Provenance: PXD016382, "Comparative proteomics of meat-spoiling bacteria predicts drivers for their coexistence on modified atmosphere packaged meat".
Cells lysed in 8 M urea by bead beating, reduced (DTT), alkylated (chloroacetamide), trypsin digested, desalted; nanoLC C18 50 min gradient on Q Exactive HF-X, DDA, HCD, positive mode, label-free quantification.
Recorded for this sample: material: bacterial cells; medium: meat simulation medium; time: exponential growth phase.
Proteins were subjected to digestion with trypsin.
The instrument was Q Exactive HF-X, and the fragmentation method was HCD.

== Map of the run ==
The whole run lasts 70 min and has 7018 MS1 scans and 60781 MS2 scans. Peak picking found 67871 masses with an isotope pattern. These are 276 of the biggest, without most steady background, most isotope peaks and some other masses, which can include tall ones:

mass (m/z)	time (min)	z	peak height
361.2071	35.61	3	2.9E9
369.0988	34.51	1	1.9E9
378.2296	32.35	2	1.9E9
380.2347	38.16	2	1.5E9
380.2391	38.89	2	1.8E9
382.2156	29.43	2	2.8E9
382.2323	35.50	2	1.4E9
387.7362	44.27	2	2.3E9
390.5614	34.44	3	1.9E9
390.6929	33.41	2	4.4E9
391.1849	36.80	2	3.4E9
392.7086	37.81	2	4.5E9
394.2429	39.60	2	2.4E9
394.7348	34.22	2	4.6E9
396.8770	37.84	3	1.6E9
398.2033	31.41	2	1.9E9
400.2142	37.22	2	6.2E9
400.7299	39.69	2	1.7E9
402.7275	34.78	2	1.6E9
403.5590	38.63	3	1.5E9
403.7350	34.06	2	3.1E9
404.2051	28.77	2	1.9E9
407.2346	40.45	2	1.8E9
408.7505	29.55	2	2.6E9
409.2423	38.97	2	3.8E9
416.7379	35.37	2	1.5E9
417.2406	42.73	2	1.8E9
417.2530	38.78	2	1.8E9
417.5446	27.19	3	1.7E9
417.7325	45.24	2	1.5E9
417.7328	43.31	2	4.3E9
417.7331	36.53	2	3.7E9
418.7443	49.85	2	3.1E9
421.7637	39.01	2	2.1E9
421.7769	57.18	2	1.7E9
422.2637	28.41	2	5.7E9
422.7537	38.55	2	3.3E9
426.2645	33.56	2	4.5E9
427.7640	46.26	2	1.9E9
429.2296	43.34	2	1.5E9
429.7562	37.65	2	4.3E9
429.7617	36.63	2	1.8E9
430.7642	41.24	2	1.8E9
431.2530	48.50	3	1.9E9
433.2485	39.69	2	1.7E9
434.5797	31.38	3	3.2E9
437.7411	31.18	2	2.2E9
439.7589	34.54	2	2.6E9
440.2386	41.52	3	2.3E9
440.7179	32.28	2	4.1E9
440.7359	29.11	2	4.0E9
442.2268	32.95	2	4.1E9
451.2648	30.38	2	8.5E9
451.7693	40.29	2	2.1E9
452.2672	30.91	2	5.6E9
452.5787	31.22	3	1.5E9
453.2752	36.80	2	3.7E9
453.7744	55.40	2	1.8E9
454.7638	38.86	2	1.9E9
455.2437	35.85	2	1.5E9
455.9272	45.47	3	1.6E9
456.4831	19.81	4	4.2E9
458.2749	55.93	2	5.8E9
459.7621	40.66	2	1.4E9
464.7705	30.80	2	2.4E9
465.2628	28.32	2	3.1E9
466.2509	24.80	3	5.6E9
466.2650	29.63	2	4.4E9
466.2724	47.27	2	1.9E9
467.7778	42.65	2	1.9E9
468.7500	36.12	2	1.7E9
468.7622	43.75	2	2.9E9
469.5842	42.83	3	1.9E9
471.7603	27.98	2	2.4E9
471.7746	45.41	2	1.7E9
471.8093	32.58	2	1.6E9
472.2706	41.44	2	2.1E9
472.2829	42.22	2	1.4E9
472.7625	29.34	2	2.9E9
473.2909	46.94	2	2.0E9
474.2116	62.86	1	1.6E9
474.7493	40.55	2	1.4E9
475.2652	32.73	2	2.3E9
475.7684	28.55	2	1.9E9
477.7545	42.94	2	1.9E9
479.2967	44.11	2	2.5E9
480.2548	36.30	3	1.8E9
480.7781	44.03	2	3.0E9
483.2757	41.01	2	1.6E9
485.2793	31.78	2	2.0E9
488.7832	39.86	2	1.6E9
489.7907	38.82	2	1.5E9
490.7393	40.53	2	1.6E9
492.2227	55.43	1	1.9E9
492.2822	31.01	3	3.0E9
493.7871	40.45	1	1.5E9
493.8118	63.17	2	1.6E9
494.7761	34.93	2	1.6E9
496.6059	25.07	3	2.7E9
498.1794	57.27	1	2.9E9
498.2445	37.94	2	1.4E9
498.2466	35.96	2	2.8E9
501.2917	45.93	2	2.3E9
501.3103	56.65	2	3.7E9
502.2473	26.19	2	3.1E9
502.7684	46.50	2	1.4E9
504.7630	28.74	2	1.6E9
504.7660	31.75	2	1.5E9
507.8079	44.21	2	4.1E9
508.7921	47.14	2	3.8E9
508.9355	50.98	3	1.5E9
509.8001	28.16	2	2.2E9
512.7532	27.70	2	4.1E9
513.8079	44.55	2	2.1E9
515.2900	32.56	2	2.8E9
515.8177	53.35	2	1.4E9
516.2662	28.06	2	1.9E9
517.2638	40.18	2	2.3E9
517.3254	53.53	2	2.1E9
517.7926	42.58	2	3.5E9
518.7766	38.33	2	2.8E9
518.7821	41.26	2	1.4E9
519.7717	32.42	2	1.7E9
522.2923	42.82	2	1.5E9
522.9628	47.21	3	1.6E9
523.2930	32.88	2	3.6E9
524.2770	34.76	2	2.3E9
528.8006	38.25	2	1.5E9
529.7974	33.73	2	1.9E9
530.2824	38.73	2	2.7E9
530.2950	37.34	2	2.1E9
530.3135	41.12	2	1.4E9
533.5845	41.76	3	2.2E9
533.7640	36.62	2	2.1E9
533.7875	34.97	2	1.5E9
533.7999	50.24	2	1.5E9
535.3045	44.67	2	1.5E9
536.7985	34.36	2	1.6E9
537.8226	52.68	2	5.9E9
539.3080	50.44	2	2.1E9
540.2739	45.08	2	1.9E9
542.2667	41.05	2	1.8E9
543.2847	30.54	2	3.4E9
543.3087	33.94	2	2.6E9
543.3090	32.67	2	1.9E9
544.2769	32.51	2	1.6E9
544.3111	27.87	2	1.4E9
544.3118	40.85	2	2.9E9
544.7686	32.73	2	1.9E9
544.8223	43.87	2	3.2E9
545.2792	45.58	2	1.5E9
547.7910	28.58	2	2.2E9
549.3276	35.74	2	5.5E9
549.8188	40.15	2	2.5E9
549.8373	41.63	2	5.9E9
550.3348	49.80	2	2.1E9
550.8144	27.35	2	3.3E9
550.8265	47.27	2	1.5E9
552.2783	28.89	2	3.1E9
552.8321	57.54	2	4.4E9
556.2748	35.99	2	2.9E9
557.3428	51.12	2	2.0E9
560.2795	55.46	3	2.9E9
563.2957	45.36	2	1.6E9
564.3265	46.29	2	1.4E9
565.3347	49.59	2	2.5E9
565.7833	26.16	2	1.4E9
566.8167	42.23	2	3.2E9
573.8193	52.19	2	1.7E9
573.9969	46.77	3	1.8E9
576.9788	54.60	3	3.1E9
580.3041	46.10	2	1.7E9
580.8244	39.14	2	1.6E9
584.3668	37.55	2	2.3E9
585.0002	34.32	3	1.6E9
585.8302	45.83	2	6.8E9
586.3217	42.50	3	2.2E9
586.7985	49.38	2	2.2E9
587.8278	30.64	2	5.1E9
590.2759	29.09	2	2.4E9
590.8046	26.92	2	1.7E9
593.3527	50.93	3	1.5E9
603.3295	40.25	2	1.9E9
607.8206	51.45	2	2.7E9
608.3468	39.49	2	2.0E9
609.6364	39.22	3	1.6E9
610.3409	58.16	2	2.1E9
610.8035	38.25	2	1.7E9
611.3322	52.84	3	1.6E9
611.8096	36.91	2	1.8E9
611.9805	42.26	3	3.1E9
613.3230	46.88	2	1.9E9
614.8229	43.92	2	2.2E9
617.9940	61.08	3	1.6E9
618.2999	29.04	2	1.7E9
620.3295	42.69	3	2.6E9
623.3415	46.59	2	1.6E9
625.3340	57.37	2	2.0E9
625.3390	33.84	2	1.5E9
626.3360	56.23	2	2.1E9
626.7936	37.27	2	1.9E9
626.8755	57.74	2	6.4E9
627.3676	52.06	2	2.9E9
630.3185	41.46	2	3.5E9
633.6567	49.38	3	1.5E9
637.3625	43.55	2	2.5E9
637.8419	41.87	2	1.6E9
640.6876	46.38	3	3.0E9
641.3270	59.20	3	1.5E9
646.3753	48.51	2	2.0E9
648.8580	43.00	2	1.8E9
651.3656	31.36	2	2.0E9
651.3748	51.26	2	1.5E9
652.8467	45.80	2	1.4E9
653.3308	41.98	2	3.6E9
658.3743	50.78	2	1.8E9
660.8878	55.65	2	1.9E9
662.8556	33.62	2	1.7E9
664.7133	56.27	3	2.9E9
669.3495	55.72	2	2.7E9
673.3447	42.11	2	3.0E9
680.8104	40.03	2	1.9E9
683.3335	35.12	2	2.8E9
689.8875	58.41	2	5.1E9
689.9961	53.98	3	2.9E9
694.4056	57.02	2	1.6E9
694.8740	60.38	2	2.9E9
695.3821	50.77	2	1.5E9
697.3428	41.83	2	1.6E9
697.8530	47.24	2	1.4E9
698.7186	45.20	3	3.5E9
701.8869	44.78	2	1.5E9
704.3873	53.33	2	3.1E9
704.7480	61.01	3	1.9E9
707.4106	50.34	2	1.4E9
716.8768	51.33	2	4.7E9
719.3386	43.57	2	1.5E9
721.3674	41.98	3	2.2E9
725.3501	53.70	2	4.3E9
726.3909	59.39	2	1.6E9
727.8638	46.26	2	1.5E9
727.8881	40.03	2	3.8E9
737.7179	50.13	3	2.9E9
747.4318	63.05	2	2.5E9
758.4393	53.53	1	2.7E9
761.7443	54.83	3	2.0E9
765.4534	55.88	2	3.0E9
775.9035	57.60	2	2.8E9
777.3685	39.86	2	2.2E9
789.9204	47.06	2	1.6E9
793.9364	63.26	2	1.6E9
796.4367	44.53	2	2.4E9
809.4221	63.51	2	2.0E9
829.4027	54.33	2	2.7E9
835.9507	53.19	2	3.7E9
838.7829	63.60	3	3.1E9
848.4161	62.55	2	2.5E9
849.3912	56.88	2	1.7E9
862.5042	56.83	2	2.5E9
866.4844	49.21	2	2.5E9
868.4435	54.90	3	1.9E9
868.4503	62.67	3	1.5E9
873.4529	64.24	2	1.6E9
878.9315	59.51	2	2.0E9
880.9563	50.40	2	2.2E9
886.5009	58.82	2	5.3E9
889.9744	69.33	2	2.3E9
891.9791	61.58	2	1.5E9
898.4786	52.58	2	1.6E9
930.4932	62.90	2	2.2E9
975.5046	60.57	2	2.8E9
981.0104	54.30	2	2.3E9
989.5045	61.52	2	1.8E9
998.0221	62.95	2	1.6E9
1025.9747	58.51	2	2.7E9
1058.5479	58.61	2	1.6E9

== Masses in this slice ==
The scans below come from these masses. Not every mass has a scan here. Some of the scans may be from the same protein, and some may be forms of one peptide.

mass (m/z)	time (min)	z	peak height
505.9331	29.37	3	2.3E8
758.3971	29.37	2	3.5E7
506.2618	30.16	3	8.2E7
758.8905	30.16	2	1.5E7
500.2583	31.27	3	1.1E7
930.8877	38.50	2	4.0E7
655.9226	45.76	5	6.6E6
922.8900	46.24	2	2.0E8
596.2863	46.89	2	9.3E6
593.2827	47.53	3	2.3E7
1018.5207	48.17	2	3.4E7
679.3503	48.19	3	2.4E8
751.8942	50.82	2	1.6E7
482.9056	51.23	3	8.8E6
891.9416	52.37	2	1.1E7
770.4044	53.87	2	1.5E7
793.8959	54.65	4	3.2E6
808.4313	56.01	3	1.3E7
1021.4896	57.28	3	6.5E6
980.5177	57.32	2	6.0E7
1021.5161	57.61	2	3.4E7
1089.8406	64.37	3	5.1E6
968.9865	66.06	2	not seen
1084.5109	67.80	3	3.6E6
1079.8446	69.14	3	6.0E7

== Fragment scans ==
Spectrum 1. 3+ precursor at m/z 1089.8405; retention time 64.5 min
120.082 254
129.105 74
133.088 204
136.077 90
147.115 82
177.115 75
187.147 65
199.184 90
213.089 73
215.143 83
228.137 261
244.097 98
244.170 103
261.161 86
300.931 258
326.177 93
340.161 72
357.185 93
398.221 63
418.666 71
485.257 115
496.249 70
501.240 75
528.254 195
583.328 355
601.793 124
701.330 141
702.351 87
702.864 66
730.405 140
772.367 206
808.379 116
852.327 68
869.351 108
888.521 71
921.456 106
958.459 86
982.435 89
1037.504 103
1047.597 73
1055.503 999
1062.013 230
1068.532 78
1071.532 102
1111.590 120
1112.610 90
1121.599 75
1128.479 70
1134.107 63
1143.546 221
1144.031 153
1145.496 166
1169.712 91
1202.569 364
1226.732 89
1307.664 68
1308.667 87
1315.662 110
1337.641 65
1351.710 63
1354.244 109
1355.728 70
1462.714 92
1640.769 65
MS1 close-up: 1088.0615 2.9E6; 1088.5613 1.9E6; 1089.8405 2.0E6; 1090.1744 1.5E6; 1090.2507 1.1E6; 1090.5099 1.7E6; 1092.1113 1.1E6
Likeliest peptide: INESDM[+15.9949]YLYPDLSTFM[+15.9949]IFPWATDSHGGK
Confidence: 90%
Protein: Glutamine synthetase (glnA, A0AB35FXQ4)
Peak identities:
immonium F 120.082
y1-H2O+ 129.105
immonium Y 136.077
y1+ 147.115
int PD 213.089
b2+ 228.137
int NE 244.097
y3+ 261.161
int PDL 326.177
b3+ 357.185
y4+ 398.221
y5+ 485.257
y10++ 528.254
y11++ 601.793
y7+ 701.330
y8+ 772.367
b7-NH3+ 852.327
b7+ 869.351
y9+ 958.459
b8+ 982.435
y10-H2O+ 1037.504
y10+ 1055.503
y19++ 1062.013
b9-NH3+ 1128.479
y20++ 1143.546
b9+ 1145.496
y11+ 1202.569
y12+ 1315.662
y13+ 1462.714

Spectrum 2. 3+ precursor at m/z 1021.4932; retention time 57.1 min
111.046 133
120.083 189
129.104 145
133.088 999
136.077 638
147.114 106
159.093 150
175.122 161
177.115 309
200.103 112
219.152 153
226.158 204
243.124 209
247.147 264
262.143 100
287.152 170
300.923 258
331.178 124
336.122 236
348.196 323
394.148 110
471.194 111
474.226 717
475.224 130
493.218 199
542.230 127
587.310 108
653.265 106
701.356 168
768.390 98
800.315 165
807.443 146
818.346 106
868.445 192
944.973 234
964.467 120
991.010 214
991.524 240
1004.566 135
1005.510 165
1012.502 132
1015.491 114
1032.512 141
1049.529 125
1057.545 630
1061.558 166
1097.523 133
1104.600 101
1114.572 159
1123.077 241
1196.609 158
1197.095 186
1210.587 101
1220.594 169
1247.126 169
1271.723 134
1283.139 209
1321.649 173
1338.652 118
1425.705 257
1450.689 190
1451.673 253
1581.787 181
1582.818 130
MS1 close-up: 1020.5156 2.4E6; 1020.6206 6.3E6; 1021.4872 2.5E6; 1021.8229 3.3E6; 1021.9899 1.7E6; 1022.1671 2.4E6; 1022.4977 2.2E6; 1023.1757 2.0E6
Likeliest peptide: N[+0.9840]GYYATFMPKPVAGINGSGMHTNMSLFR
Confidence: 85%
Lower-ranked matches: another sequence or form (prob. 15%)
Protein: Glutamine synthetase (glnA, A0AB35FXQ4)
Peak identities:
immonium F 120.083
immonium Y 136.077
y1+ 175.122
b3+ 336.122
int SLF 348.196
b6-H2O+ 653.265
b7+ 818.346
y7+ 868.445
y18++ 944.973
y8+ 1005.510
parent-H2O+++ 1015.491
y20++ 1057.545
y21-NH3++ 1114.572
y21++ 1123.077
y22++ 1196.609
y23++ 1247.126
y13+ 1451.673

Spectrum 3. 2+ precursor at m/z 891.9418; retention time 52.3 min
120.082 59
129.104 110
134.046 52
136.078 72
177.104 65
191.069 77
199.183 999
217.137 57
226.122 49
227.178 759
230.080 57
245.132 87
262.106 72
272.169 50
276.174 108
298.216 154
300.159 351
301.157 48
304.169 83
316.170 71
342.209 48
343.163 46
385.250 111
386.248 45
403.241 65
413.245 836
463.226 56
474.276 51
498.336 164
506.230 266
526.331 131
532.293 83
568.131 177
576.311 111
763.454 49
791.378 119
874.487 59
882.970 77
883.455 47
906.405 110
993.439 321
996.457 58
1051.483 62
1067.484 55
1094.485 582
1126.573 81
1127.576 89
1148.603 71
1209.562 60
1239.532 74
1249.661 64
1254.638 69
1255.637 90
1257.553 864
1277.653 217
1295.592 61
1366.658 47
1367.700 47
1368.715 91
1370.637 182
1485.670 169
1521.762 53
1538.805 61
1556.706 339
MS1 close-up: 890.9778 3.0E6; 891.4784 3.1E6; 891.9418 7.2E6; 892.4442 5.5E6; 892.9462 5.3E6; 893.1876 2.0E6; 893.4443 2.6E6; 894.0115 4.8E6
Likeliest peptide: LIADIYTSDREPFAGD
Confidence: 99%
Protein: Glutamine synthetase (glnA, A0AB35FXQ4)
Peak identities:
immonium F 120.082
y1+ 134.046
immonium Y 136.078
y2+ 191.069
a2+ 199.183
int PF-CO 217.137
b2+ 227.178
int PF 245.132
y3+ 262.106
b3+ 298.216
int IAD 300.159
int PFA 316.170
a4+ 385.250
b4+ 413.245
int ADIY 463.226
a5+ 498.336
y5+ 506.230
b5+ 526.331
y7+ 791.378
y8+ 906.405
y9+ 993.439
y10+ 1094.485
b10+ 1148.603
y11-H2O+ 1239.532
a11+ 1249.661
y11+ 1257.553
b11+ 1277.653
y12+ 1370.637
y13+ 1485.670
y14+ 1556.706

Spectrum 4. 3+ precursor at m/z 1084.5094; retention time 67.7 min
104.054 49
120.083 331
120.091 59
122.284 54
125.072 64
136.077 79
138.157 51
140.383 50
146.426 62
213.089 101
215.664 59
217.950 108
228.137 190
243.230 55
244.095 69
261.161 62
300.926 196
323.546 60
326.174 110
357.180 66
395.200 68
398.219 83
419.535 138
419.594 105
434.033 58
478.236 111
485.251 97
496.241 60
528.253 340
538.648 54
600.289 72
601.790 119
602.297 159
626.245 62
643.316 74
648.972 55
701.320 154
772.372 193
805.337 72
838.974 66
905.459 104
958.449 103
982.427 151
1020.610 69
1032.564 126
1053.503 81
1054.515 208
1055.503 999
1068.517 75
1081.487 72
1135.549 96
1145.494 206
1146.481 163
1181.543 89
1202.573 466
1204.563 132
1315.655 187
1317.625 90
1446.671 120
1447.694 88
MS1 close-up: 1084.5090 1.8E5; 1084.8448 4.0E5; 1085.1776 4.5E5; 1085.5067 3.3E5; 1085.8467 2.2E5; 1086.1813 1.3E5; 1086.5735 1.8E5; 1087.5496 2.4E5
Compared with scan 1, this peptide measures about 15.99 Da lighter. Recurring here: that scan's y7+, y8+, y9+, y10+, y10++, y11+, y11++ and y12+. Shifted by that mass, divided by the ion's charge: scan 1's y20++ to 1135.549.
Likeliest peptide: INESDM[+15.9949]YLYPDLSTFMIFPWATDSHGGK
Confidence: 90%
Protein: Glutamine synthetase (glnA, A0AB35FXQ4)
Peak identities:
immonium M 104.054
immonium F 120.083
immonium Y 136.077
int PD 213.089
b2+ 228.137
int NE 244.095
y3+ 261.161
int PDL 326.174
b3+ 357.180
y4+ 398.219
y5+ 485.251
y10++ 528.253
y11++ 601.790
y11++ 13C 602.297
y7+ 701.320
y8+ 772.372
y9+ 958.449
b8+ 982.427
y10+ 1055.503
b9-CH4SO+ 1081.487
y20++ 1135.549
b9+ 1145.494
y11+ 1202.573
y12+ 1315.655

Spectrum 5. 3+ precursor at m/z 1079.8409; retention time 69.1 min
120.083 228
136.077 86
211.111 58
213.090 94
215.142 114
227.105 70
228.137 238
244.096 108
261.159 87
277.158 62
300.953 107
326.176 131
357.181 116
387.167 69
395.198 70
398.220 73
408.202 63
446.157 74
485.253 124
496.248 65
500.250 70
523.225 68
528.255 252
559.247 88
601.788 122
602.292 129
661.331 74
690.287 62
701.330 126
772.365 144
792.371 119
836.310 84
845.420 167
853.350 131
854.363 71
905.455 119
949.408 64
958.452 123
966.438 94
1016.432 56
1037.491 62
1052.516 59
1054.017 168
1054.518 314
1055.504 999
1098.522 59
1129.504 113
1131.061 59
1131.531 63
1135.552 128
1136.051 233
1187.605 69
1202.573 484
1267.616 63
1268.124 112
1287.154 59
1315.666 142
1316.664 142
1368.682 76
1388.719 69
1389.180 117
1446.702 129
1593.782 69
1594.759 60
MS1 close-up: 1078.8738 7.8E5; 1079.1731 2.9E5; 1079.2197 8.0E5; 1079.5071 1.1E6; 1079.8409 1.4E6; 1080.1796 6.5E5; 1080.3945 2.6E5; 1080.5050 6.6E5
Likeliest peptide: INESDMYLYPDLSTFMIFPWATDSHGGK at M+2
Confidence: 99%
Protein: Glutamine synthetase (glnA, A0AB35FXQ4)
Peak identities:
immonium F 120.083
immonium Y 136.077
b2-NH3+ 211.111
int PD 213.090
b2+ 228.137
int NE 244.096
y3+ 261.159
int YL 277.158
int PDL 326.176
b3+ 357.181
y4+ 398.220
int MYL 408.202
int NESD 446.157
y5+ 485.253
y10++ 528.255
b5+ 559.247
y11++ 601.788
y11++ 13C 602.292
int PDLSTF 661.331
b6+ 690.287
y7+ 701.330
y8+ 772.365
b7+ 853.350
b8-NH3+ 949.408
y9+ 958.452
b8+ 966.438
y10-H2O+ 1037.491
y19++ 1054.017
y19++ 13C 1054.518
y10+ 1055.504
b9+ 1129.504
y20++ 1135.552
y20++ 13C 1136.051
y11+ 1202.573
y12+ 1315.666
y12+ 13C 1316.664
y13+ 1446.702
y14+ 1593.782

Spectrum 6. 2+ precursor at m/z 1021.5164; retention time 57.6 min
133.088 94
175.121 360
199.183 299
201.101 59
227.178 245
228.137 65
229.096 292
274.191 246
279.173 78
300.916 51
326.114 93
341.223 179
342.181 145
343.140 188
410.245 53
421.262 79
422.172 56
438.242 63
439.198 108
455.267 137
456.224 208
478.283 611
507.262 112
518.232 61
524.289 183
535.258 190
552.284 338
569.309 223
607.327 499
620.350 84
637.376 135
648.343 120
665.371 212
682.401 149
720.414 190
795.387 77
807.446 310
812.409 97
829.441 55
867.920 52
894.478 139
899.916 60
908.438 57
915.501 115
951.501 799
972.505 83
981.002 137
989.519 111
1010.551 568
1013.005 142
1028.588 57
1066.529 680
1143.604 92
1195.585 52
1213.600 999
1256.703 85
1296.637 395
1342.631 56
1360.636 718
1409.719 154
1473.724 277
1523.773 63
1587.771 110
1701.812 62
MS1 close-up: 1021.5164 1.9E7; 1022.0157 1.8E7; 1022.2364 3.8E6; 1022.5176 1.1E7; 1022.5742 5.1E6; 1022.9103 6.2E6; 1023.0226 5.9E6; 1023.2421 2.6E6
Likeliest peptide: LLNNNLM[+15.9949]FDGSSIEGFVR
Confidence: 99%
Protein: Glutamine synthetase (glnA, A0AB35FXQ4)
Peak identities:
y1+ 175.121
a2+ 199.183
int NN-CO 201.101
b2+ 227.178
int LN 228.137
int NN 229.096
y2+ 274.191
b3+ 341.223
int LNN 342.181
int NNN 343.140
y3+ 421.262
b4-NH3+ 438.242
b4+ 455.267
int LNNN 456.224
y4+ 478.283
b5-NH3+ 552.284
b5+ 569.309
y5+ 607.327
b6-NH3+ 665.371
b6+ 682.401
y6+ 720.414
y7+ 807.446
b7-NH3+ 812.409
b7+ 829.441
y8+ 894.478
y16-NH3++ 899.916
y16++ 908.438
y9+ 951.501
parent-CH4SO++ 989.519
parent-NH3++ 1013.005
y10+ 1066.529
y11-H2O+ 1195.585
y11+ 1213.600
y12-CH4SO+ 1296.637
y12-H2O+ 1342.631
y12+ 1360.636
y13-CH4SO+ 1409.719
y13+ 1473.724
y14-CH4SO+ 1523.773
y14+ 1587.771
y15+ 1701.812

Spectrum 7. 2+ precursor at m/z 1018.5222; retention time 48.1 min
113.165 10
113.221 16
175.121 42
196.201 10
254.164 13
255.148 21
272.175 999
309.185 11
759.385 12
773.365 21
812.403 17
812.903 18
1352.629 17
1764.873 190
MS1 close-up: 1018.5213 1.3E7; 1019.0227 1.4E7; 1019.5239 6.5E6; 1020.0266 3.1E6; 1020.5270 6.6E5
Likeliest peptide: LIADIYTSDREPFAGDPR
Confidence: 60%
Lower-ranked matches: another sequence or form (prob. 40%)
Protein: Glutamine synthetase (glnA, A0AB35FXQ4), if the peptide is right
Peak identities:
y1+ 175.121
y2-H2O+ 254.164
y2-NH3+ 255.148
y2+ 272.175
y7+ 759.385
y14++ 812.403
y14++ 13C 812.903
b16+ 1764.873

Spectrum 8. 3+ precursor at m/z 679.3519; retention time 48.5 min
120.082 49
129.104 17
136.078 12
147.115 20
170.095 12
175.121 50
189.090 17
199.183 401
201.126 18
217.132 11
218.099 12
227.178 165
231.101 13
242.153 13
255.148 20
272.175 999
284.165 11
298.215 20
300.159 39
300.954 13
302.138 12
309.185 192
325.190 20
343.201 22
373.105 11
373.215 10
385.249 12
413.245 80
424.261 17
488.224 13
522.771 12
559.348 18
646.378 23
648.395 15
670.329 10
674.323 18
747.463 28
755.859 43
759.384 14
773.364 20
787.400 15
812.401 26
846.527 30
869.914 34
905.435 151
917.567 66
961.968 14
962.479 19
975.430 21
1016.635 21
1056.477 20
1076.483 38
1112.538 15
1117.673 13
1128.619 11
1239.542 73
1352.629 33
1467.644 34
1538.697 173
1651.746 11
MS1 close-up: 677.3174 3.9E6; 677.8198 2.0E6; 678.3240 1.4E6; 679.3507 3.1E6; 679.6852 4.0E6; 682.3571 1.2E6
Relative to scan 3, the neutral mass is about 253.16 Da heavier. The peaks in common include scan 3's b2+, b3+ and b4+. Shifted by that mass: that scan's y5+ to 759.384 (y7+ here).
Likeliest peptide: LIADIYTSDREPFAGDPR
Confidence: 99%
Protein: Glutamine synthetase (glnA, A0AB35FXQ4)
Peak identities:
immonium F 120.082
immonium Y 136.078
y1+ 175.121
int TS 189.090
a2+ 199.183
b2+ 227.178
y2-NH3+ 255.148
y2+ 272.175
b3+ 298.215
int IAD 300.159
a4+ 385.249
b4+ 413.245
y9++ 522.771
y12++ 674.323
y13++ 755.859
y7+ 759.384
y14++ 812.401
y15++ 869.914
y16++ 905.435
y17++ 961.968

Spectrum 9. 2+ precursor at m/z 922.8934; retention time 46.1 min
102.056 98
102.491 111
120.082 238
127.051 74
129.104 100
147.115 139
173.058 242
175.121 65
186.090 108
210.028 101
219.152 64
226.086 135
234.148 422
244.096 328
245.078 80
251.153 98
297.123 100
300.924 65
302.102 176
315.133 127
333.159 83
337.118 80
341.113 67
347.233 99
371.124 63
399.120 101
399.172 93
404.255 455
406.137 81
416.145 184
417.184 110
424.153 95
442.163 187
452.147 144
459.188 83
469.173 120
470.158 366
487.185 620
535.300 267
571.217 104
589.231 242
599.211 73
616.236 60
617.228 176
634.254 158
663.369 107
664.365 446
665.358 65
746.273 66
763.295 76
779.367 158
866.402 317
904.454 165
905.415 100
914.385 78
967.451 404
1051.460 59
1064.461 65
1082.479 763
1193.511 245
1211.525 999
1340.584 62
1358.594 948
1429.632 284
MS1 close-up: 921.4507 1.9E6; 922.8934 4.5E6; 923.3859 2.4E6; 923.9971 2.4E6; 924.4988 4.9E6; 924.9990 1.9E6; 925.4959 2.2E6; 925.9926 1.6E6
Likeliest peptide: GDENAFEDTSDEMGLSK
Confidence: 99%
Protein: Glutamine synthetase (glnA, A0AB35FXQ4)
Peak identities:
immonium E 102.056
immonium F 120.082
y1-H2O+ 129.104
y1+ 147.115
b2+ 173.058
int NA 186.090
int EN-H2O 226.086
y2+ 234.148
int EN 244.096
int DE 245.078
int ENA-H2O 297.123
b3+ 302.102
int ENA 315.133
int NAF 333.159
y3+ 347.233
b4-NH3+ 399.120
y4+ 404.255
b4+ 416.145
a5+ 459.188
b5-H2O+ 469.173
b5-NH3+ 470.158
b5+ 487.185
y5+ 535.300
b6-NH3+ 617.228
b6+ 634.254
b7-NH3+ 746.273
b7+ 763.295
y7+ 779.367
y8+ 866.402
y9+ 967.451
y10-H2O+ 1064.461
y10+ 1082.479
y11-H2O+ 1193.511
y11+ 1211.525
y12-H2O+ 1340.584
y12+ 1358.594
y13+ 1429.632

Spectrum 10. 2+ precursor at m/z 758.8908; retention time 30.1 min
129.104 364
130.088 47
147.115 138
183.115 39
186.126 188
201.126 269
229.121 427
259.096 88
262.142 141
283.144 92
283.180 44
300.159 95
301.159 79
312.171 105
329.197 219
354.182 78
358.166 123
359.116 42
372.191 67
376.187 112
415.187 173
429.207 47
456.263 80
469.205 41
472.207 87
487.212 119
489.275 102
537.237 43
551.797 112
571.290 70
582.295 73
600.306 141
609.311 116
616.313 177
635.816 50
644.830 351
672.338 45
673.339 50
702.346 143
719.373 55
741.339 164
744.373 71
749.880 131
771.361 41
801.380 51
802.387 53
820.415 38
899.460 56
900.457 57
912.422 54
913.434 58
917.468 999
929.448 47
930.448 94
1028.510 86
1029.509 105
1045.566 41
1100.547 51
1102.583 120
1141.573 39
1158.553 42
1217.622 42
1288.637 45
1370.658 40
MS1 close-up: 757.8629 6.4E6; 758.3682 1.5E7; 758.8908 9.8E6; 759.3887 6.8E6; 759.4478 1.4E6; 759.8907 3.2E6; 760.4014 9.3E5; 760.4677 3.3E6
Likeliest peptide: LDAN[+0.9840]GKPTTELNDK
Confidence: 99%
Protein: Glutamine synthetase (glnA, A0AB35FXQ4)
Peak identities:
y1-H2O+ 129.104
y1-NH3+ 130.088
y1+ 147.115
int GK 186.126
a2+ 201.126
b2+ 229.121
y2+ 262.142
int GKP 283.180
b3+ 300.159
int AN[+0.9840]GK 372.191
y3+ 376.187
b4+ 415.187
b5+ 472.207
y4+ 489.275
y10++ 551.797
b6-H2O+ 582.295
b6+ 600.306
y11++ 609.311
y12++ 644.830
y13++ 702.346
parent-H2O++ 749.880
y7+ 820.415
b9+ 899.460
b9+ 13C 900.457
y8+ 917.468
b10+ 1028.510
b10+ 13C 1029.509
y9+ 1045.566
y10+ 1102.583
y11+ 1217.622
b13+ 1370.658

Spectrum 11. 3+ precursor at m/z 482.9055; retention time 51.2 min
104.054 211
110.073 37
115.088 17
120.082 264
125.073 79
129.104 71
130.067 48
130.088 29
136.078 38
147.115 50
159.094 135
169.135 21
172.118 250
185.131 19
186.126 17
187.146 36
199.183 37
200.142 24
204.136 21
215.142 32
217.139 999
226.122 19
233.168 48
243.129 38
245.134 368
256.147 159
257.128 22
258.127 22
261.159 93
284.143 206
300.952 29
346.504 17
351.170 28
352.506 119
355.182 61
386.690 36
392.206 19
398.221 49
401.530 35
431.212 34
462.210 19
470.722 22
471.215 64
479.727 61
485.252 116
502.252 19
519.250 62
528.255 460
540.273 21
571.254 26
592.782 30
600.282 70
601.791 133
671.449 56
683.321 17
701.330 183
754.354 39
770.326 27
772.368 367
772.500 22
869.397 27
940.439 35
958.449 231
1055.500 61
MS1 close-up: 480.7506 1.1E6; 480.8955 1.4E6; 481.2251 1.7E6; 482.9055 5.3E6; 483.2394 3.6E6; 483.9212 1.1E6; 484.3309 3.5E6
Relative to scan 4, this peptide measures about 1804.81 Da lighter. Shared peaks include scan 4's y4+, y5+, y7+, y8+, y9+, y10+, y10++ and y11++.
Likeliest peptide: MIFPWATDSHGGK
Confidence: 99%
Protein: Glutamine synthetase (glnA, A0AB35FXQ4)
Peak identities:
immonium M 104.054
immonium H 110.073
immonium F 120.082
y1-H2O+ 129.104
y1-NH3+ 130.088
y1+ 147.115
immonium W 159.094
y2-H2O+ 186.126
y2+ 204.136
a2+ 217.139
y5++ 243.129
b2+ 245.134
int PW-CO 256.147
int WA 258.127
y3+ 261.159
int PW 284.143
y7++ 351.170
y10+++ 352.506
int PWA 355.182
y8++ 386.690
b3+ 392.206
y4+ 398.221
y11+++ 401.530
int FPW 431.212
y9-H2O++ 470.722
y9-NH3++ 471.215
y9++ 479.727
y5+ 485.252
int FPWA 502.252
y10-H2O++ 519.250
y10++ 528.255
int PWATD 571.254
y11-H2O++ 592.782
y6+ 600.282
y11++ 601.791
y7-H2O+ 683.321
y7+ 701.330
y8-H2O+ 754.354
y8+ 772.368
y9-H2O+ 940.439
y9+ 958.449
y10+ 1055.500

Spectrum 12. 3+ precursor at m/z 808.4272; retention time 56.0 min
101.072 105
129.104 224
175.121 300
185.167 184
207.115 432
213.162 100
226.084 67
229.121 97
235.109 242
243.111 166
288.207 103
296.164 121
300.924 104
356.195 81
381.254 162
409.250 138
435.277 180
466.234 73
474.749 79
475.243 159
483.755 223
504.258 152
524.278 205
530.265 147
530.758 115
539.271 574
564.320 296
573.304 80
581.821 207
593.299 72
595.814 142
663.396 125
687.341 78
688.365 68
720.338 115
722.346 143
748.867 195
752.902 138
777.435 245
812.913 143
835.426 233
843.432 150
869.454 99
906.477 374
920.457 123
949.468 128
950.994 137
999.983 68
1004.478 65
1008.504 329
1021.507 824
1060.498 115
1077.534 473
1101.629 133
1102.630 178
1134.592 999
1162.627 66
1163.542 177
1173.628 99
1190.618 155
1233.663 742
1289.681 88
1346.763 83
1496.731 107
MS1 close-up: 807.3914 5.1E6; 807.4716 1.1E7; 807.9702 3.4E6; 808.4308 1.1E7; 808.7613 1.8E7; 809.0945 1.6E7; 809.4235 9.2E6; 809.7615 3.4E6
Likeliest peptide: SFTKEEINQIVIDENVEFIR
Confidence: 99%
Protein: Glutamine synthetase (glnA, A0AB35FXQ4)
Peak identities:
immonium Q 101.072
y1+ 175.121
int IV-CO 185.167
a2+ 207.115
int IV 213.162
int ID 229.121
b2+ 235.109
int NQ 243.111
y2+ 288.207
int INQ 356.195
y3+ 435.277
b8-H2O++ 466.234
b8++ 475.243
b9-H2O++ 530.265
b9-NH3++ 530.758
b9++ 539.271
y4+ 564.320
b5+ 593.299
b10++ 595.814
y5+ 663.396
b6+ 722.346
y6+ 777.435
b7+ 835.426
y7+ 906.477
b8+ 949.468
y8-NH3+ 1004.478
y8+ 1021.507
b9-NH3+ 1060.498
b9+ 1077.534
y9+ 1134.592
a10+ 1162.627
b10+ 1190.618
y10+ 1233.663
b11+ 1289.681

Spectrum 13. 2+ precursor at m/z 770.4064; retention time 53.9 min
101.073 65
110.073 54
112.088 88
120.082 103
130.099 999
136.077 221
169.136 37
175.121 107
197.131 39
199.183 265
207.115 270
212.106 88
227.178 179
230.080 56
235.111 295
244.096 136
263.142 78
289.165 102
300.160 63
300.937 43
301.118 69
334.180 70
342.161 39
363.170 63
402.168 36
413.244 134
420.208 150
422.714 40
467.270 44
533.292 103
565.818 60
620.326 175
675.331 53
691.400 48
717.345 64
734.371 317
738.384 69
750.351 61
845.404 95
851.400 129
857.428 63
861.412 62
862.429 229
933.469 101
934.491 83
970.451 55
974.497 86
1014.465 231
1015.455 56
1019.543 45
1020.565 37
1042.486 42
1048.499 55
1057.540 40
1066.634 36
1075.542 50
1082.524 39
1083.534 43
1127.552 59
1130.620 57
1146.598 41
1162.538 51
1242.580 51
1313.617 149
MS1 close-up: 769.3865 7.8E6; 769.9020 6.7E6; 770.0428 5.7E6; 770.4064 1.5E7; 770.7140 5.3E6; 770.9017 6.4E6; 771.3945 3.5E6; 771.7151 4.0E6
Relative to scan 3, the neutral mass is about 243.07 Da lighter. Recurring here: scan 3's b2+ and b4+. Shifted by that mass: that scan's y9+ to 750.351 (y6+ here), y10+ to 851.400 (y7+ here), y11+ to 1014.465 (y8+ here), y12+ to 1127.552 (y9+ here), y13+ to 1242.580 (y10+ here).
Likeliest peptide: LIADIYTSDREPF
Confidence: 90%
Protein: Glutamine synthetase (glnA, A0AB35FXQ4)
Peak identities:
immonium R-NH3 112.088
immonium F 120.082
immonium Y 136.077
a2+ 199.183
b2+ 227.178
y2+ 263.142
int IAD 300.160
b4+ 413.244
y6+ 750.351
y7+ 851.400
b9-H2O+ 974.497
y8+ 1014.465
y9+ 1127.552
y10+ 1242.580
y11+ 1313.617

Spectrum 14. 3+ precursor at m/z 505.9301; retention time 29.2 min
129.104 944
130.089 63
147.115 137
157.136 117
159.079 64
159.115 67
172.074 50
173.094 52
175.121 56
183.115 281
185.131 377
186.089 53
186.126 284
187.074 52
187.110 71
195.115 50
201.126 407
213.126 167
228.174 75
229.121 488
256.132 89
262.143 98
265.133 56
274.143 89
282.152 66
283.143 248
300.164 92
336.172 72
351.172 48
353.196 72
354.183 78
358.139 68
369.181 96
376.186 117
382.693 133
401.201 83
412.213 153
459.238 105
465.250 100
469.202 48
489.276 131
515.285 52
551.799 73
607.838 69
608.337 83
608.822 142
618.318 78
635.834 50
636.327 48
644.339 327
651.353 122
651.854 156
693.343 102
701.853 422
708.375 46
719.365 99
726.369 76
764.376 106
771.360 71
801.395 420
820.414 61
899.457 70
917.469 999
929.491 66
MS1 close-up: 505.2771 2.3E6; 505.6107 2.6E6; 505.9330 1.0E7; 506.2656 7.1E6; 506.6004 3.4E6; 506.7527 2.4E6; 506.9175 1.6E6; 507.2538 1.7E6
Compared with scan 10, this peptide measures about 1.00 Da lighter. Recurring here: that scan's b2+, y1+, y2+, y3+, y4+, y7+, y8+ and y10++. Moved by the same mass, divided by the ion's charge: that scan's y11++ to 608.822, y12++ to 644.339, y13++ to 701.853.
Likeliest peptide: LDANGKPTTELNDK
Confidence: 90%
Protein: Glutamine synthetase (glnA, A0AB35FXQ4)
Peak identities:
y1-H2O+ 129.104
y1-NH3+ 130.089
y1+ 147.115
int DA-CO 159.079
int NG 172.074
int AN 186.089
int GK 186.126
int DA 187.074
a2+ 201.126
b2+ 229.121
y2+ 262.143
b3-H2O+ 282.152
b6++ 300.164
int DANG 358.139
y3+ 376.186
y8++ 459.238
y4+ 489.276
y10++ 551.799
y11++ 608.822
y5+ 618.318
y12++ 644.339
y13-NH3++ 693.343
y13++ 701.853
y6+ 719.365
y7+ 820.414
y8-H2O+ 899.457
y8+ 917.469

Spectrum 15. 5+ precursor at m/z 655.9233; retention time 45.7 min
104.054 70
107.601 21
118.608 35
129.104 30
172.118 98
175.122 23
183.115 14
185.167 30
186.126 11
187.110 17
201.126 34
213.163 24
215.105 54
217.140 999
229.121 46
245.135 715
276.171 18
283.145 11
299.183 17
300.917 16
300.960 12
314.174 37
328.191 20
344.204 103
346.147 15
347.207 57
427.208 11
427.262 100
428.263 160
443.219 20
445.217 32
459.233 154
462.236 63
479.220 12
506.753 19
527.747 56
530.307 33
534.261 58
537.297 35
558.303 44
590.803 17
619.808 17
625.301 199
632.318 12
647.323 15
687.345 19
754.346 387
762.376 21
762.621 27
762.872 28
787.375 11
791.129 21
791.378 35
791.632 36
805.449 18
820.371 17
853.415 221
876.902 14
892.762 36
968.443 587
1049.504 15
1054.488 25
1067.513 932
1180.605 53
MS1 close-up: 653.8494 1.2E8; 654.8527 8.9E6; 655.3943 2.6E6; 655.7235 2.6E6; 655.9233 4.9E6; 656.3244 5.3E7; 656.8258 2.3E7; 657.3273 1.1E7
Likeliest peptide: LDANGKPTTELNDKGGYFDLAPHDMGENVR at M+1
Confidence: 45%
Lower-ranked matches: LDAN[+0.9840]GKPTTELNDKGGYFDLAPHDMGENVR (prob. 10%); another sequence or form (prob. 45%)
Either deamidation, or the instrument picked a heavier isotope.
Protein: Glutamine synthetase (glnA, A0AB35FXQ4), if the peptide is right
Peak identities for the first candidate:
immonium M 104.054
y1+ 175.122
a2+ 201.126
b2+ 229.121
y8++ 479.220
y9++ 527.747
y11++ 619.808
y7+ 820.371
y24+++ 892.762
y9+ 1054.488

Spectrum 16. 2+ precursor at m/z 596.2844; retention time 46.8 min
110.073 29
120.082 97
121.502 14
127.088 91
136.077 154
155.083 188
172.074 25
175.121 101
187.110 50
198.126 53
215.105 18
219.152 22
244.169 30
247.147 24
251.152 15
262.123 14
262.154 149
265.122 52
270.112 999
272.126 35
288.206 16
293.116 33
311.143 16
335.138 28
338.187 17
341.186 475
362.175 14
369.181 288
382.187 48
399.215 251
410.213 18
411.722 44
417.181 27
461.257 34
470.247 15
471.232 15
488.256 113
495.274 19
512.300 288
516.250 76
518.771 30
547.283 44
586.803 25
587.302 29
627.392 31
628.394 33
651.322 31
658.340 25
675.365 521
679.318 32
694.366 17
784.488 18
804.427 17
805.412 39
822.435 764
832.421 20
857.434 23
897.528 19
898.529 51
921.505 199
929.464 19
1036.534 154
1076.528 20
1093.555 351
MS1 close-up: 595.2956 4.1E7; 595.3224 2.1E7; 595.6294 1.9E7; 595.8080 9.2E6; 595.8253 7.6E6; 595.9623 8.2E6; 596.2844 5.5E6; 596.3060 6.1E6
Likeliest peptide: no peptide assigned

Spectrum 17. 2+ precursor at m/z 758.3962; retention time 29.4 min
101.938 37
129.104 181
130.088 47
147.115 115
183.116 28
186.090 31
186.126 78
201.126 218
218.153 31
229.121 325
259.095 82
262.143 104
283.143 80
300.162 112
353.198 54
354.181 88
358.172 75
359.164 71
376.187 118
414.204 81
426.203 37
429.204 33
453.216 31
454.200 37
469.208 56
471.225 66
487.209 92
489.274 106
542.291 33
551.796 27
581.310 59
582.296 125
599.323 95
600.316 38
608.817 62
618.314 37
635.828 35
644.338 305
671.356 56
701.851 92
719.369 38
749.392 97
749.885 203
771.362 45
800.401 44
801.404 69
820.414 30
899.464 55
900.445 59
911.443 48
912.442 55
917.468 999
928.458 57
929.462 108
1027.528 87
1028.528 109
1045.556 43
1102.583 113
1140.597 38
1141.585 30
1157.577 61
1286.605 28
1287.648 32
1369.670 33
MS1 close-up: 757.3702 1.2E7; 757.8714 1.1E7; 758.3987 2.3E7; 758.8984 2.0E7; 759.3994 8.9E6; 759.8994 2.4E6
The same neutral mass as scan 14, at another charge and at about the same time. Recurring here: scan 14's y5+, y6+, y7+, y8+, y10++, y11++, y12++ and y13++.
Likeliest peptide: LDANGKPTTELNDK
Confidence: 99%
Protein: Glutamine synthetase (glnA, A0AB35FXQ4)
Peak identities:
y1-H2O+ 129.104
y1-NH3+ 130.088
y1+ 147.115
int AN 186.090
int GK 186.126
a2+ 201.126
b2+ 229.121
y2+ 262.143
b3+ 300.162
y3-H2O+ 358.172
y3-NH3+ 359.164
y3+ 376.187
b4+ 414.204
int PTTE 429.204
b5-H2O+ 453.216
b5-NH3+ 454.200
b5+ 471.225
y4+ 489.274
int PTTEL 542.291
y10++ 551.796
b6-H2O+ 581.310
b6-NH3+ 582.296
b6+ 599.323
y11++ 608.817
y5+ 618.314
y12-NH3++ 635.828
y12++ 644.338
y13++ 701.851
y6+ 719.369
parent-H2O++ 749.392
parent-NH3++ 749.885
y7+ 820.414
y8-H2O+ 899.464
y8-NH3+ 900.445
y8+ 917.468
b10+ 1027.528
y9-NH3+ 1028.528
y9+ 1045.556
y10+ 1102.583
b11+ 1140.597
b13+ 1369.670
Apparently also in the isolation window: DLEEVQETNTHAK/2 at m/z 757.37, with y2+ 218.153, b4+ 487.209, y6+ 671.356, y7+ 800.401, y8+ 928.458

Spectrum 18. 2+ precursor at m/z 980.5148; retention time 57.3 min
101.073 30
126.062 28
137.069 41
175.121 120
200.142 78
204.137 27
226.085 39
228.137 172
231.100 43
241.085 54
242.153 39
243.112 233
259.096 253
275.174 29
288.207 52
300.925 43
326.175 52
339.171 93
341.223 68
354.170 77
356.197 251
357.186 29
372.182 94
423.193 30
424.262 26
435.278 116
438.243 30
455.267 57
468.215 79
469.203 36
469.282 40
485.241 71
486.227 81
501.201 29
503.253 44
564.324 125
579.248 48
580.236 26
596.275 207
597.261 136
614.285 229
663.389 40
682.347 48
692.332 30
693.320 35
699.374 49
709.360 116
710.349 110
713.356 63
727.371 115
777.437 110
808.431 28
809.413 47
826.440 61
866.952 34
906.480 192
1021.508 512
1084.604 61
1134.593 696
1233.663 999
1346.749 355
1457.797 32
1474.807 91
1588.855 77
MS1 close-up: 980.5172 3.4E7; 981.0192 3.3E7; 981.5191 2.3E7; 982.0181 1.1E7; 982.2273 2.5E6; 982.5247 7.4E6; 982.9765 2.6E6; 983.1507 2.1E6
Compared with scan 12, this peptide measures about 463.24 Da lighter. Shared peaks include scan 12's y3+, y4+, y5+, y6+, y7+, y8+, y9+ and y10+. Moved by the same mass: scan 12's b6+ to 259.096 (b2+ here), b7+ to 372.182 (b3+ here), b8+ to 486.227 (b4+ here), b9+ to 614.285 (b5+ here), b10+ to 727.371 (b6+ here).
Likeliest peptide: EEINQIVIDENVEFIR
Confidence: 99%
Protein: Glutamine synthetase (glnA, A0AB35FXQ4)
Peak identities:
immonium Q 101.073
y1+ 175.121
a2+ 231.100
b2-H2O+ 241.085
int QI 242.153
int NQ 243.112
b2+ 259.096
y2+ 288.207
b3-H2O+ 354.170
int INQ 356.197
b3+ 372.182
y3+ 435.278
int NQIV 455.267
b4-H2O+ 468.215
b4-NH3+ 469.203
int EINQ 485.241
b4+ 486.227
y4+ 564.324
b5-H2O+ 596.275
b5-NH3+ 597.261
b5+ 614.285
y5+ 663.389
a6+ 699.374
b6-H2O+ 709.360
b6-NH3+ 710.349
b6+ 727.371
y6+ 777.437
b7-H2O+ 808.431
b7-NH3+ 809.413
b7+ 826.440
y7+ 906.480
y8+ 1021.508
y9+ 1134.593
y10+ 1233.663
y11+ 1346.749
y12+ 1474.807
y13+ 1588.855
Apparently also in the isolation window: NLLQEDYPHILYWAGK/2 at m/z 980.51, with y2+ 204.137, b2+ 228.137, y3+ 275.174, b3+ 341.223, b4+ 469.282, b6+ 713.356, y9+ 1084.604

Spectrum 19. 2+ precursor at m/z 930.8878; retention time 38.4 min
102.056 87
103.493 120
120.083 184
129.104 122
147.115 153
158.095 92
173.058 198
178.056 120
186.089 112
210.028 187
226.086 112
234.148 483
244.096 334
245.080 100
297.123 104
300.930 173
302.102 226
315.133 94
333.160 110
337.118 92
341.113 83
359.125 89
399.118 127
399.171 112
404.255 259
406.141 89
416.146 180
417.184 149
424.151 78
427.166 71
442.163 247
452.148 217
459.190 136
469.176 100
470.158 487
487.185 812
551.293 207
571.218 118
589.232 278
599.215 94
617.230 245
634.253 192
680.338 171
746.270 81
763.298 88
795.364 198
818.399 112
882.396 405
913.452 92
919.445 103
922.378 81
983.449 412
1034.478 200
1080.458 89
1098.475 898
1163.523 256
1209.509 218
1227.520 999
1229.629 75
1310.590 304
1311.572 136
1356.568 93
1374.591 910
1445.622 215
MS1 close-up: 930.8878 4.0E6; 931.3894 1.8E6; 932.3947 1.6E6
Against scan 9, the neutral mass is about 15.99 Da heavier. The peaks in common include that scan's b3+, b4+, b5+, b6+, b7+, y1+, y2+ and y4+. Shifted by that mass: scan 9's y5+ to 551.293, y7+ to 795.364, y8+ to 882.396, y9+ to 983.449, y10+ to 1098.475.
Likeliest peptide: GDENAFEDTSDEM[+15.9949]GLSK
Confidence: 99%
Protein: Glutamine synthetase (glnA, A0AB35FXQ4)
Peak identities:
immonium E 102.056
immonium F 120.083
y1-H2O+ 129.104
y1+ 147.115
int NA-CO 158.095
b2+ 173.058
int NA 186.089
int EN-H2O 226.086
y2+ 234.148
int EN 244.096
int DE 245.080
int ENA-H2O 297.123
b3+ 302.102
int ENA 315.133
int NAF 333.160
int DEN-H2O 341.113
int DEN 359.125
b4-NH3+ 399.118
y4+ 404.255
b4+ 416.146
a5+ 459.190
b5-H2O+ 469.176
b5-NH3+ 470.158
b5+ 487.185
y5+ 551.293
b6-NH3+ 617.230
b6+ 634.253
y6+ 680.338
b7-NH3+ 746.270
b7+ 763.298
y7+ 795.364
y8-CH4SO+ 818.399
y8+ 882.396
y9-CH4SO+ 919.445
parent-NH3++ 922.378
y9+ 983.449
y10-CH4SO+ 1034.478
y10-H2O+ 1080.458
y10+ 1098.475
y11-CH4SO+ 1163.523
y11-H2O+ 1209.509
y11+ 1227.520
y12-CH4SO+ 1310.590
y12-H2O+ 1356.568
y12+ 1374.591
y13+ 1445.622

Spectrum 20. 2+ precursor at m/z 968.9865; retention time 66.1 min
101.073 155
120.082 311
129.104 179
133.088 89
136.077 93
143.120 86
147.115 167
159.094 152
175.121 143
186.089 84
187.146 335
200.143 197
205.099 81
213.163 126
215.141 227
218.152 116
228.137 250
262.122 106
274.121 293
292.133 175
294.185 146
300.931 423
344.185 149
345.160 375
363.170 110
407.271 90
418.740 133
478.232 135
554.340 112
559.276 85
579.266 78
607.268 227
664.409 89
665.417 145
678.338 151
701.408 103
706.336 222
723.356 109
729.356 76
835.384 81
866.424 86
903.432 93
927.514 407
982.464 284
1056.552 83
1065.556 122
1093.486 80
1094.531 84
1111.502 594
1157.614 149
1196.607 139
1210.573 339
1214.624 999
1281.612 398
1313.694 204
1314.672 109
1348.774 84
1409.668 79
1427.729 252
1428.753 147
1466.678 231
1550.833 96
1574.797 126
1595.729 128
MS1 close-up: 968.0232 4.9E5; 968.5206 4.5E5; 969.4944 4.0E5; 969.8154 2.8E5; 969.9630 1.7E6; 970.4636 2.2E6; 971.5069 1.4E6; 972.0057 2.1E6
Likeliest peptide: GFSAFNVGTEPEFFLFK
Confidence: 99%
Protein: Glutamine synthetase (glnA, A0AB35FXQ4)
Peak identities:
immonium F 120.082
y1-H2O+ 129.104
y1+ 147.115
b2+ 205.099
b3-H2O+ 274.121
b3+ 292.133
y2+ 294.185
b4-H2O+ 345.160
b4+ 363.170
y3+ 407.271
y4+ 554.340
y5+ 701.408
b7-NH3+ 706.336
b7+ 723.356
y7+ 927.514
y8+ 1056.552
y9+ 1157.614
y10-H2O+ 1196.607
y10+ 1214.624
y11+ 1313.694
y12+ 1427.729
y13+ 1574.797

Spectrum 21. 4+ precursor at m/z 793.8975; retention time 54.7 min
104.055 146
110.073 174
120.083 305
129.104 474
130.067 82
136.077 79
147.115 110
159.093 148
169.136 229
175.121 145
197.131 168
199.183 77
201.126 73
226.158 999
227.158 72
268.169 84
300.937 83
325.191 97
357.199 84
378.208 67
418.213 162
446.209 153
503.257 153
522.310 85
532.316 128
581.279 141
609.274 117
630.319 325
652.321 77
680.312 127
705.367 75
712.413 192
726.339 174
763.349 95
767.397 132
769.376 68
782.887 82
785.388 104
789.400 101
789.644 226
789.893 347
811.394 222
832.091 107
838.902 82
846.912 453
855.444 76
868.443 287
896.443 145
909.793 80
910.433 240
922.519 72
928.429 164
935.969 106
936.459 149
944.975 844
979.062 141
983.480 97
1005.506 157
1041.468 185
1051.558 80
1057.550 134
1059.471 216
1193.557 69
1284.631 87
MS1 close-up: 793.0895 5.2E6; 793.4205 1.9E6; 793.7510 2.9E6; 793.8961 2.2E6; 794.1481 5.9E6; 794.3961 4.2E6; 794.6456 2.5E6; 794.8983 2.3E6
Compared with scan 2, the neutral mass is about 110.10 Da heavier. Recurring here: scan 2's y1+, y7+, y8+, y18++ and y20++. Moved by the same mass: that scan's b7+ to 928.429 (b8+ here).
Likeliest peptide: KN[-17.0265]GYYATFMPKPVAGINGSGMHTNMSLFR
Confidence: 70%
Lower-ranked matches: another sequence or form (prob. 30%)
Protein: Glutamine synthetase (glnA, A0AB35FXQ4), if the peptide is right
Peak identities:
immonium M 104.055
immonium H 110.073
immonium F 120.083
immonium Y 136.077
int PV-CO 169.136
y1+ 175.121
int PV 197.131
int SL 201.126
int PK 226.158
int PVA 268.169
int PVAG 325.191
int MPK 357.199
a4+ 418.213
b4+ 446.209
y8++ 503.257
y4+ 522.310
a5+ 581.279
b5+ 609.274
y18+++ 630.319
a6+ 652.321
b6+ 680.312
y20+++ 705.367
y13++ 726.339
b7-H2O+ 763.349
y6+ 767.397
y14++ 782.887
parent-H2O++++ 789.400
parent-NH3++++ 789.644
parent-NH3++++ 13C 789.893
y15++ 811.394
y16++ 846.912
y7+ 868.443
y17++ 896.443
y25+++ 909.793
b8+ 928.429
y18-H2O++ 935.969
y18-NH3++ 936.459
y18++ 944.975
y8+ 1005.506
b9-H2O+ 1041.468
y20++ 1057.550
b9+ 1059.471
b11+ 1284.631

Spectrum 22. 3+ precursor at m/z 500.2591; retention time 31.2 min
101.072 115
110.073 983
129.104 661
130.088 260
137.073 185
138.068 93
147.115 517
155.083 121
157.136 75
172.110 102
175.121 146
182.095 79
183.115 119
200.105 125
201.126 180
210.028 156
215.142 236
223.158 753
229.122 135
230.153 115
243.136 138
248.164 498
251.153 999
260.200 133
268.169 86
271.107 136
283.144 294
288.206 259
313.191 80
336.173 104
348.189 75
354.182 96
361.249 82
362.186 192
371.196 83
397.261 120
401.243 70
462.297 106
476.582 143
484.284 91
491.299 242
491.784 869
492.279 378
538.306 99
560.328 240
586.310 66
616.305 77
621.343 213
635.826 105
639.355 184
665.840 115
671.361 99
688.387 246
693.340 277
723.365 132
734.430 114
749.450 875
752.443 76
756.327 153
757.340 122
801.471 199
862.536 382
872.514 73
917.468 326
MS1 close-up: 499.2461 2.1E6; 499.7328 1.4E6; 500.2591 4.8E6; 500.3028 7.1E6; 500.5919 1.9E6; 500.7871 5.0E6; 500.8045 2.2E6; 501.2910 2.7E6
Likeliest peptide: LDAN[-17.0265]GKPTTELNDK
Confidence: 35%
Lower-ranked matches: another sequence or form (prob. 65%)
Protein: Glutamine synthetase (glnA, A0AB35FXQ4), if the peptide is right
Peak identities:
y1-H2O+ 129.104
y1-NH3+ 130.088
y1+ 147.115
a2+ 201.126
b2+ 229.122
y12++ 635.826
y13++ 693.340
y8+ 917.468

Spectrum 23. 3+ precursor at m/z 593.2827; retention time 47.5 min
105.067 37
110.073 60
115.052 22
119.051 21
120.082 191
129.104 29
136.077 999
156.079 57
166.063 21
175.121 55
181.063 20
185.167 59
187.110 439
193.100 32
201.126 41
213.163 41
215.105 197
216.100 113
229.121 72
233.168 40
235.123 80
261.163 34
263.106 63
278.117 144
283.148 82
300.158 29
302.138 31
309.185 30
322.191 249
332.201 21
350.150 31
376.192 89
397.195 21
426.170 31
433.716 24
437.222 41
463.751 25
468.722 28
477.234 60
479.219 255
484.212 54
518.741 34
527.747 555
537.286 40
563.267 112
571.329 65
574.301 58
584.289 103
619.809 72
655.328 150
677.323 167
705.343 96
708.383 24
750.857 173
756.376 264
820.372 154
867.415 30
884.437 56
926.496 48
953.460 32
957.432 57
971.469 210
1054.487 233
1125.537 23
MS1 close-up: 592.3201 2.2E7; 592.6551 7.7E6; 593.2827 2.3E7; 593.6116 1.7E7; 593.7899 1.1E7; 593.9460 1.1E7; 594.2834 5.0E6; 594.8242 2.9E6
Likeliest peptide: GGYFDLAPHDMGENVR
Confidence: 90%
Protein: Glutamine synthetase (glnA, A0AB35FXQ4)
Peak identities:
immonium H 110.073
b2+ 115.052
immonium F 120.082
immonium Y 136.077
y1+ 175.121
int DL-CO 201.126
int DL 229.121
int PH 235.123
int FD 263.106
b3+ 278.117
int DLA 300.158
int PHD 350.150
int FDL 376.192
int YFD 426.170
y8++ 479.219
y9-H2O++ 518.741
y9++ 527.747
y10++ 563.267
y5+ 574.301
y11++ 619.809
y12++ 677.323
y6+ 705.343
y13++ 750.857
y7+ 820.372
y8+ 957.432
y9+ 1054.487
Apparently also in the isolation window: DVSQTAFDFR/2 at m/z 593.29, with b2+ 215.105, b3+ 302.138, y2+ 322.191, y3+ 437.222, y4+ 584.289, y5+ 655.328, y6+ 756.376, y7+ 884.437, y8+ 971.469

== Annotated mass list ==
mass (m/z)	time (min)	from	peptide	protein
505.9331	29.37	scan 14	LDANGKPTTELNDK	glnA
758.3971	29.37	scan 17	LDANGKPTTELNDK	glnA
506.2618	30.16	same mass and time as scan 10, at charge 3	LDAN[+0.9840]GKPTTELNDK	glnA
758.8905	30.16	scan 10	LDAN[+0.9840]GKPTTELNDK	glnA
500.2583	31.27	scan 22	LDAN[-17.0265]GKPTTELNDK (only a guess)	glnA, if the peptide is right
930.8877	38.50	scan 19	GDENAFEDTSDEM[+15.9949]GLSK	glnA
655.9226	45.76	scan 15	LDANGKPTTELNDKGGYFDLAPHDMGENVR at M+1 (only a guess)	glnA, if the peptide is right
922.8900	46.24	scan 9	GDENAFEDTSDEMGLSK	glnA
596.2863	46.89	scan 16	unknown	-
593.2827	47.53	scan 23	GGYFDLAPHDMGENVR	glnA
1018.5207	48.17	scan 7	LIADIYTSDREPFAGDPR (uncertain)	glnA, if the peptide is right
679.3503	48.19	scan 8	LIADIYTSDREPFAGDPR	glnA
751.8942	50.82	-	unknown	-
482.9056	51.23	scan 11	MIFPWATDSHGGK	glnA
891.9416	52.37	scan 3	LIADIYTSDREPFAGD	glnA
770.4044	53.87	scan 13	LIADIYTSDREPF	glnA
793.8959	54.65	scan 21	KN[-17.0265]GYYATFMPKPVAGINGSGMHTNMSLFR (uncertain)	glnA, if the peptide is right
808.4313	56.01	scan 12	SFTKEEINQIVIDENVEFIR	glnA
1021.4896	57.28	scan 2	N[+0.9840]GYYATFMPKPVAGINGSGMHTNMSLFR	glnA
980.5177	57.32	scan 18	EEINQIVIDENVEFIR	glnA
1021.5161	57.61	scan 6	LLNNNLM[+15.9949]FDGSSIEGFVR	glnA
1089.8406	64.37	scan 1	INESDM[+15.9949]YLYPDLSTFM[+15.9949]IFPWATDSHGGK	glnA
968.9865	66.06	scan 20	GFSAFNVGTEPEFFLFK	glnA
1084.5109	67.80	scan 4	INESDM[+15.9949]YLYPDLSTFMIFPWATDSHGGK	glnA
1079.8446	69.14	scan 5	INESDMYLYPDLSTFMIFPWATDSHGGK at M+2	glnA

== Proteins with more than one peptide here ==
- Scans 1, 2, 3, 4, 5, 6, 8, 9, 10, 11, 12, 13, 14, 17, 18, 19, 20 and 23: 13 peptides of Glutamine synthetase (glnA, A0AB35FXQ4). These scans cover residues 5-24, 47-92, 96-113, 127-173 and 229-273 of its 448 residues. Scans 7, 15, 21 and 22 may belong here too.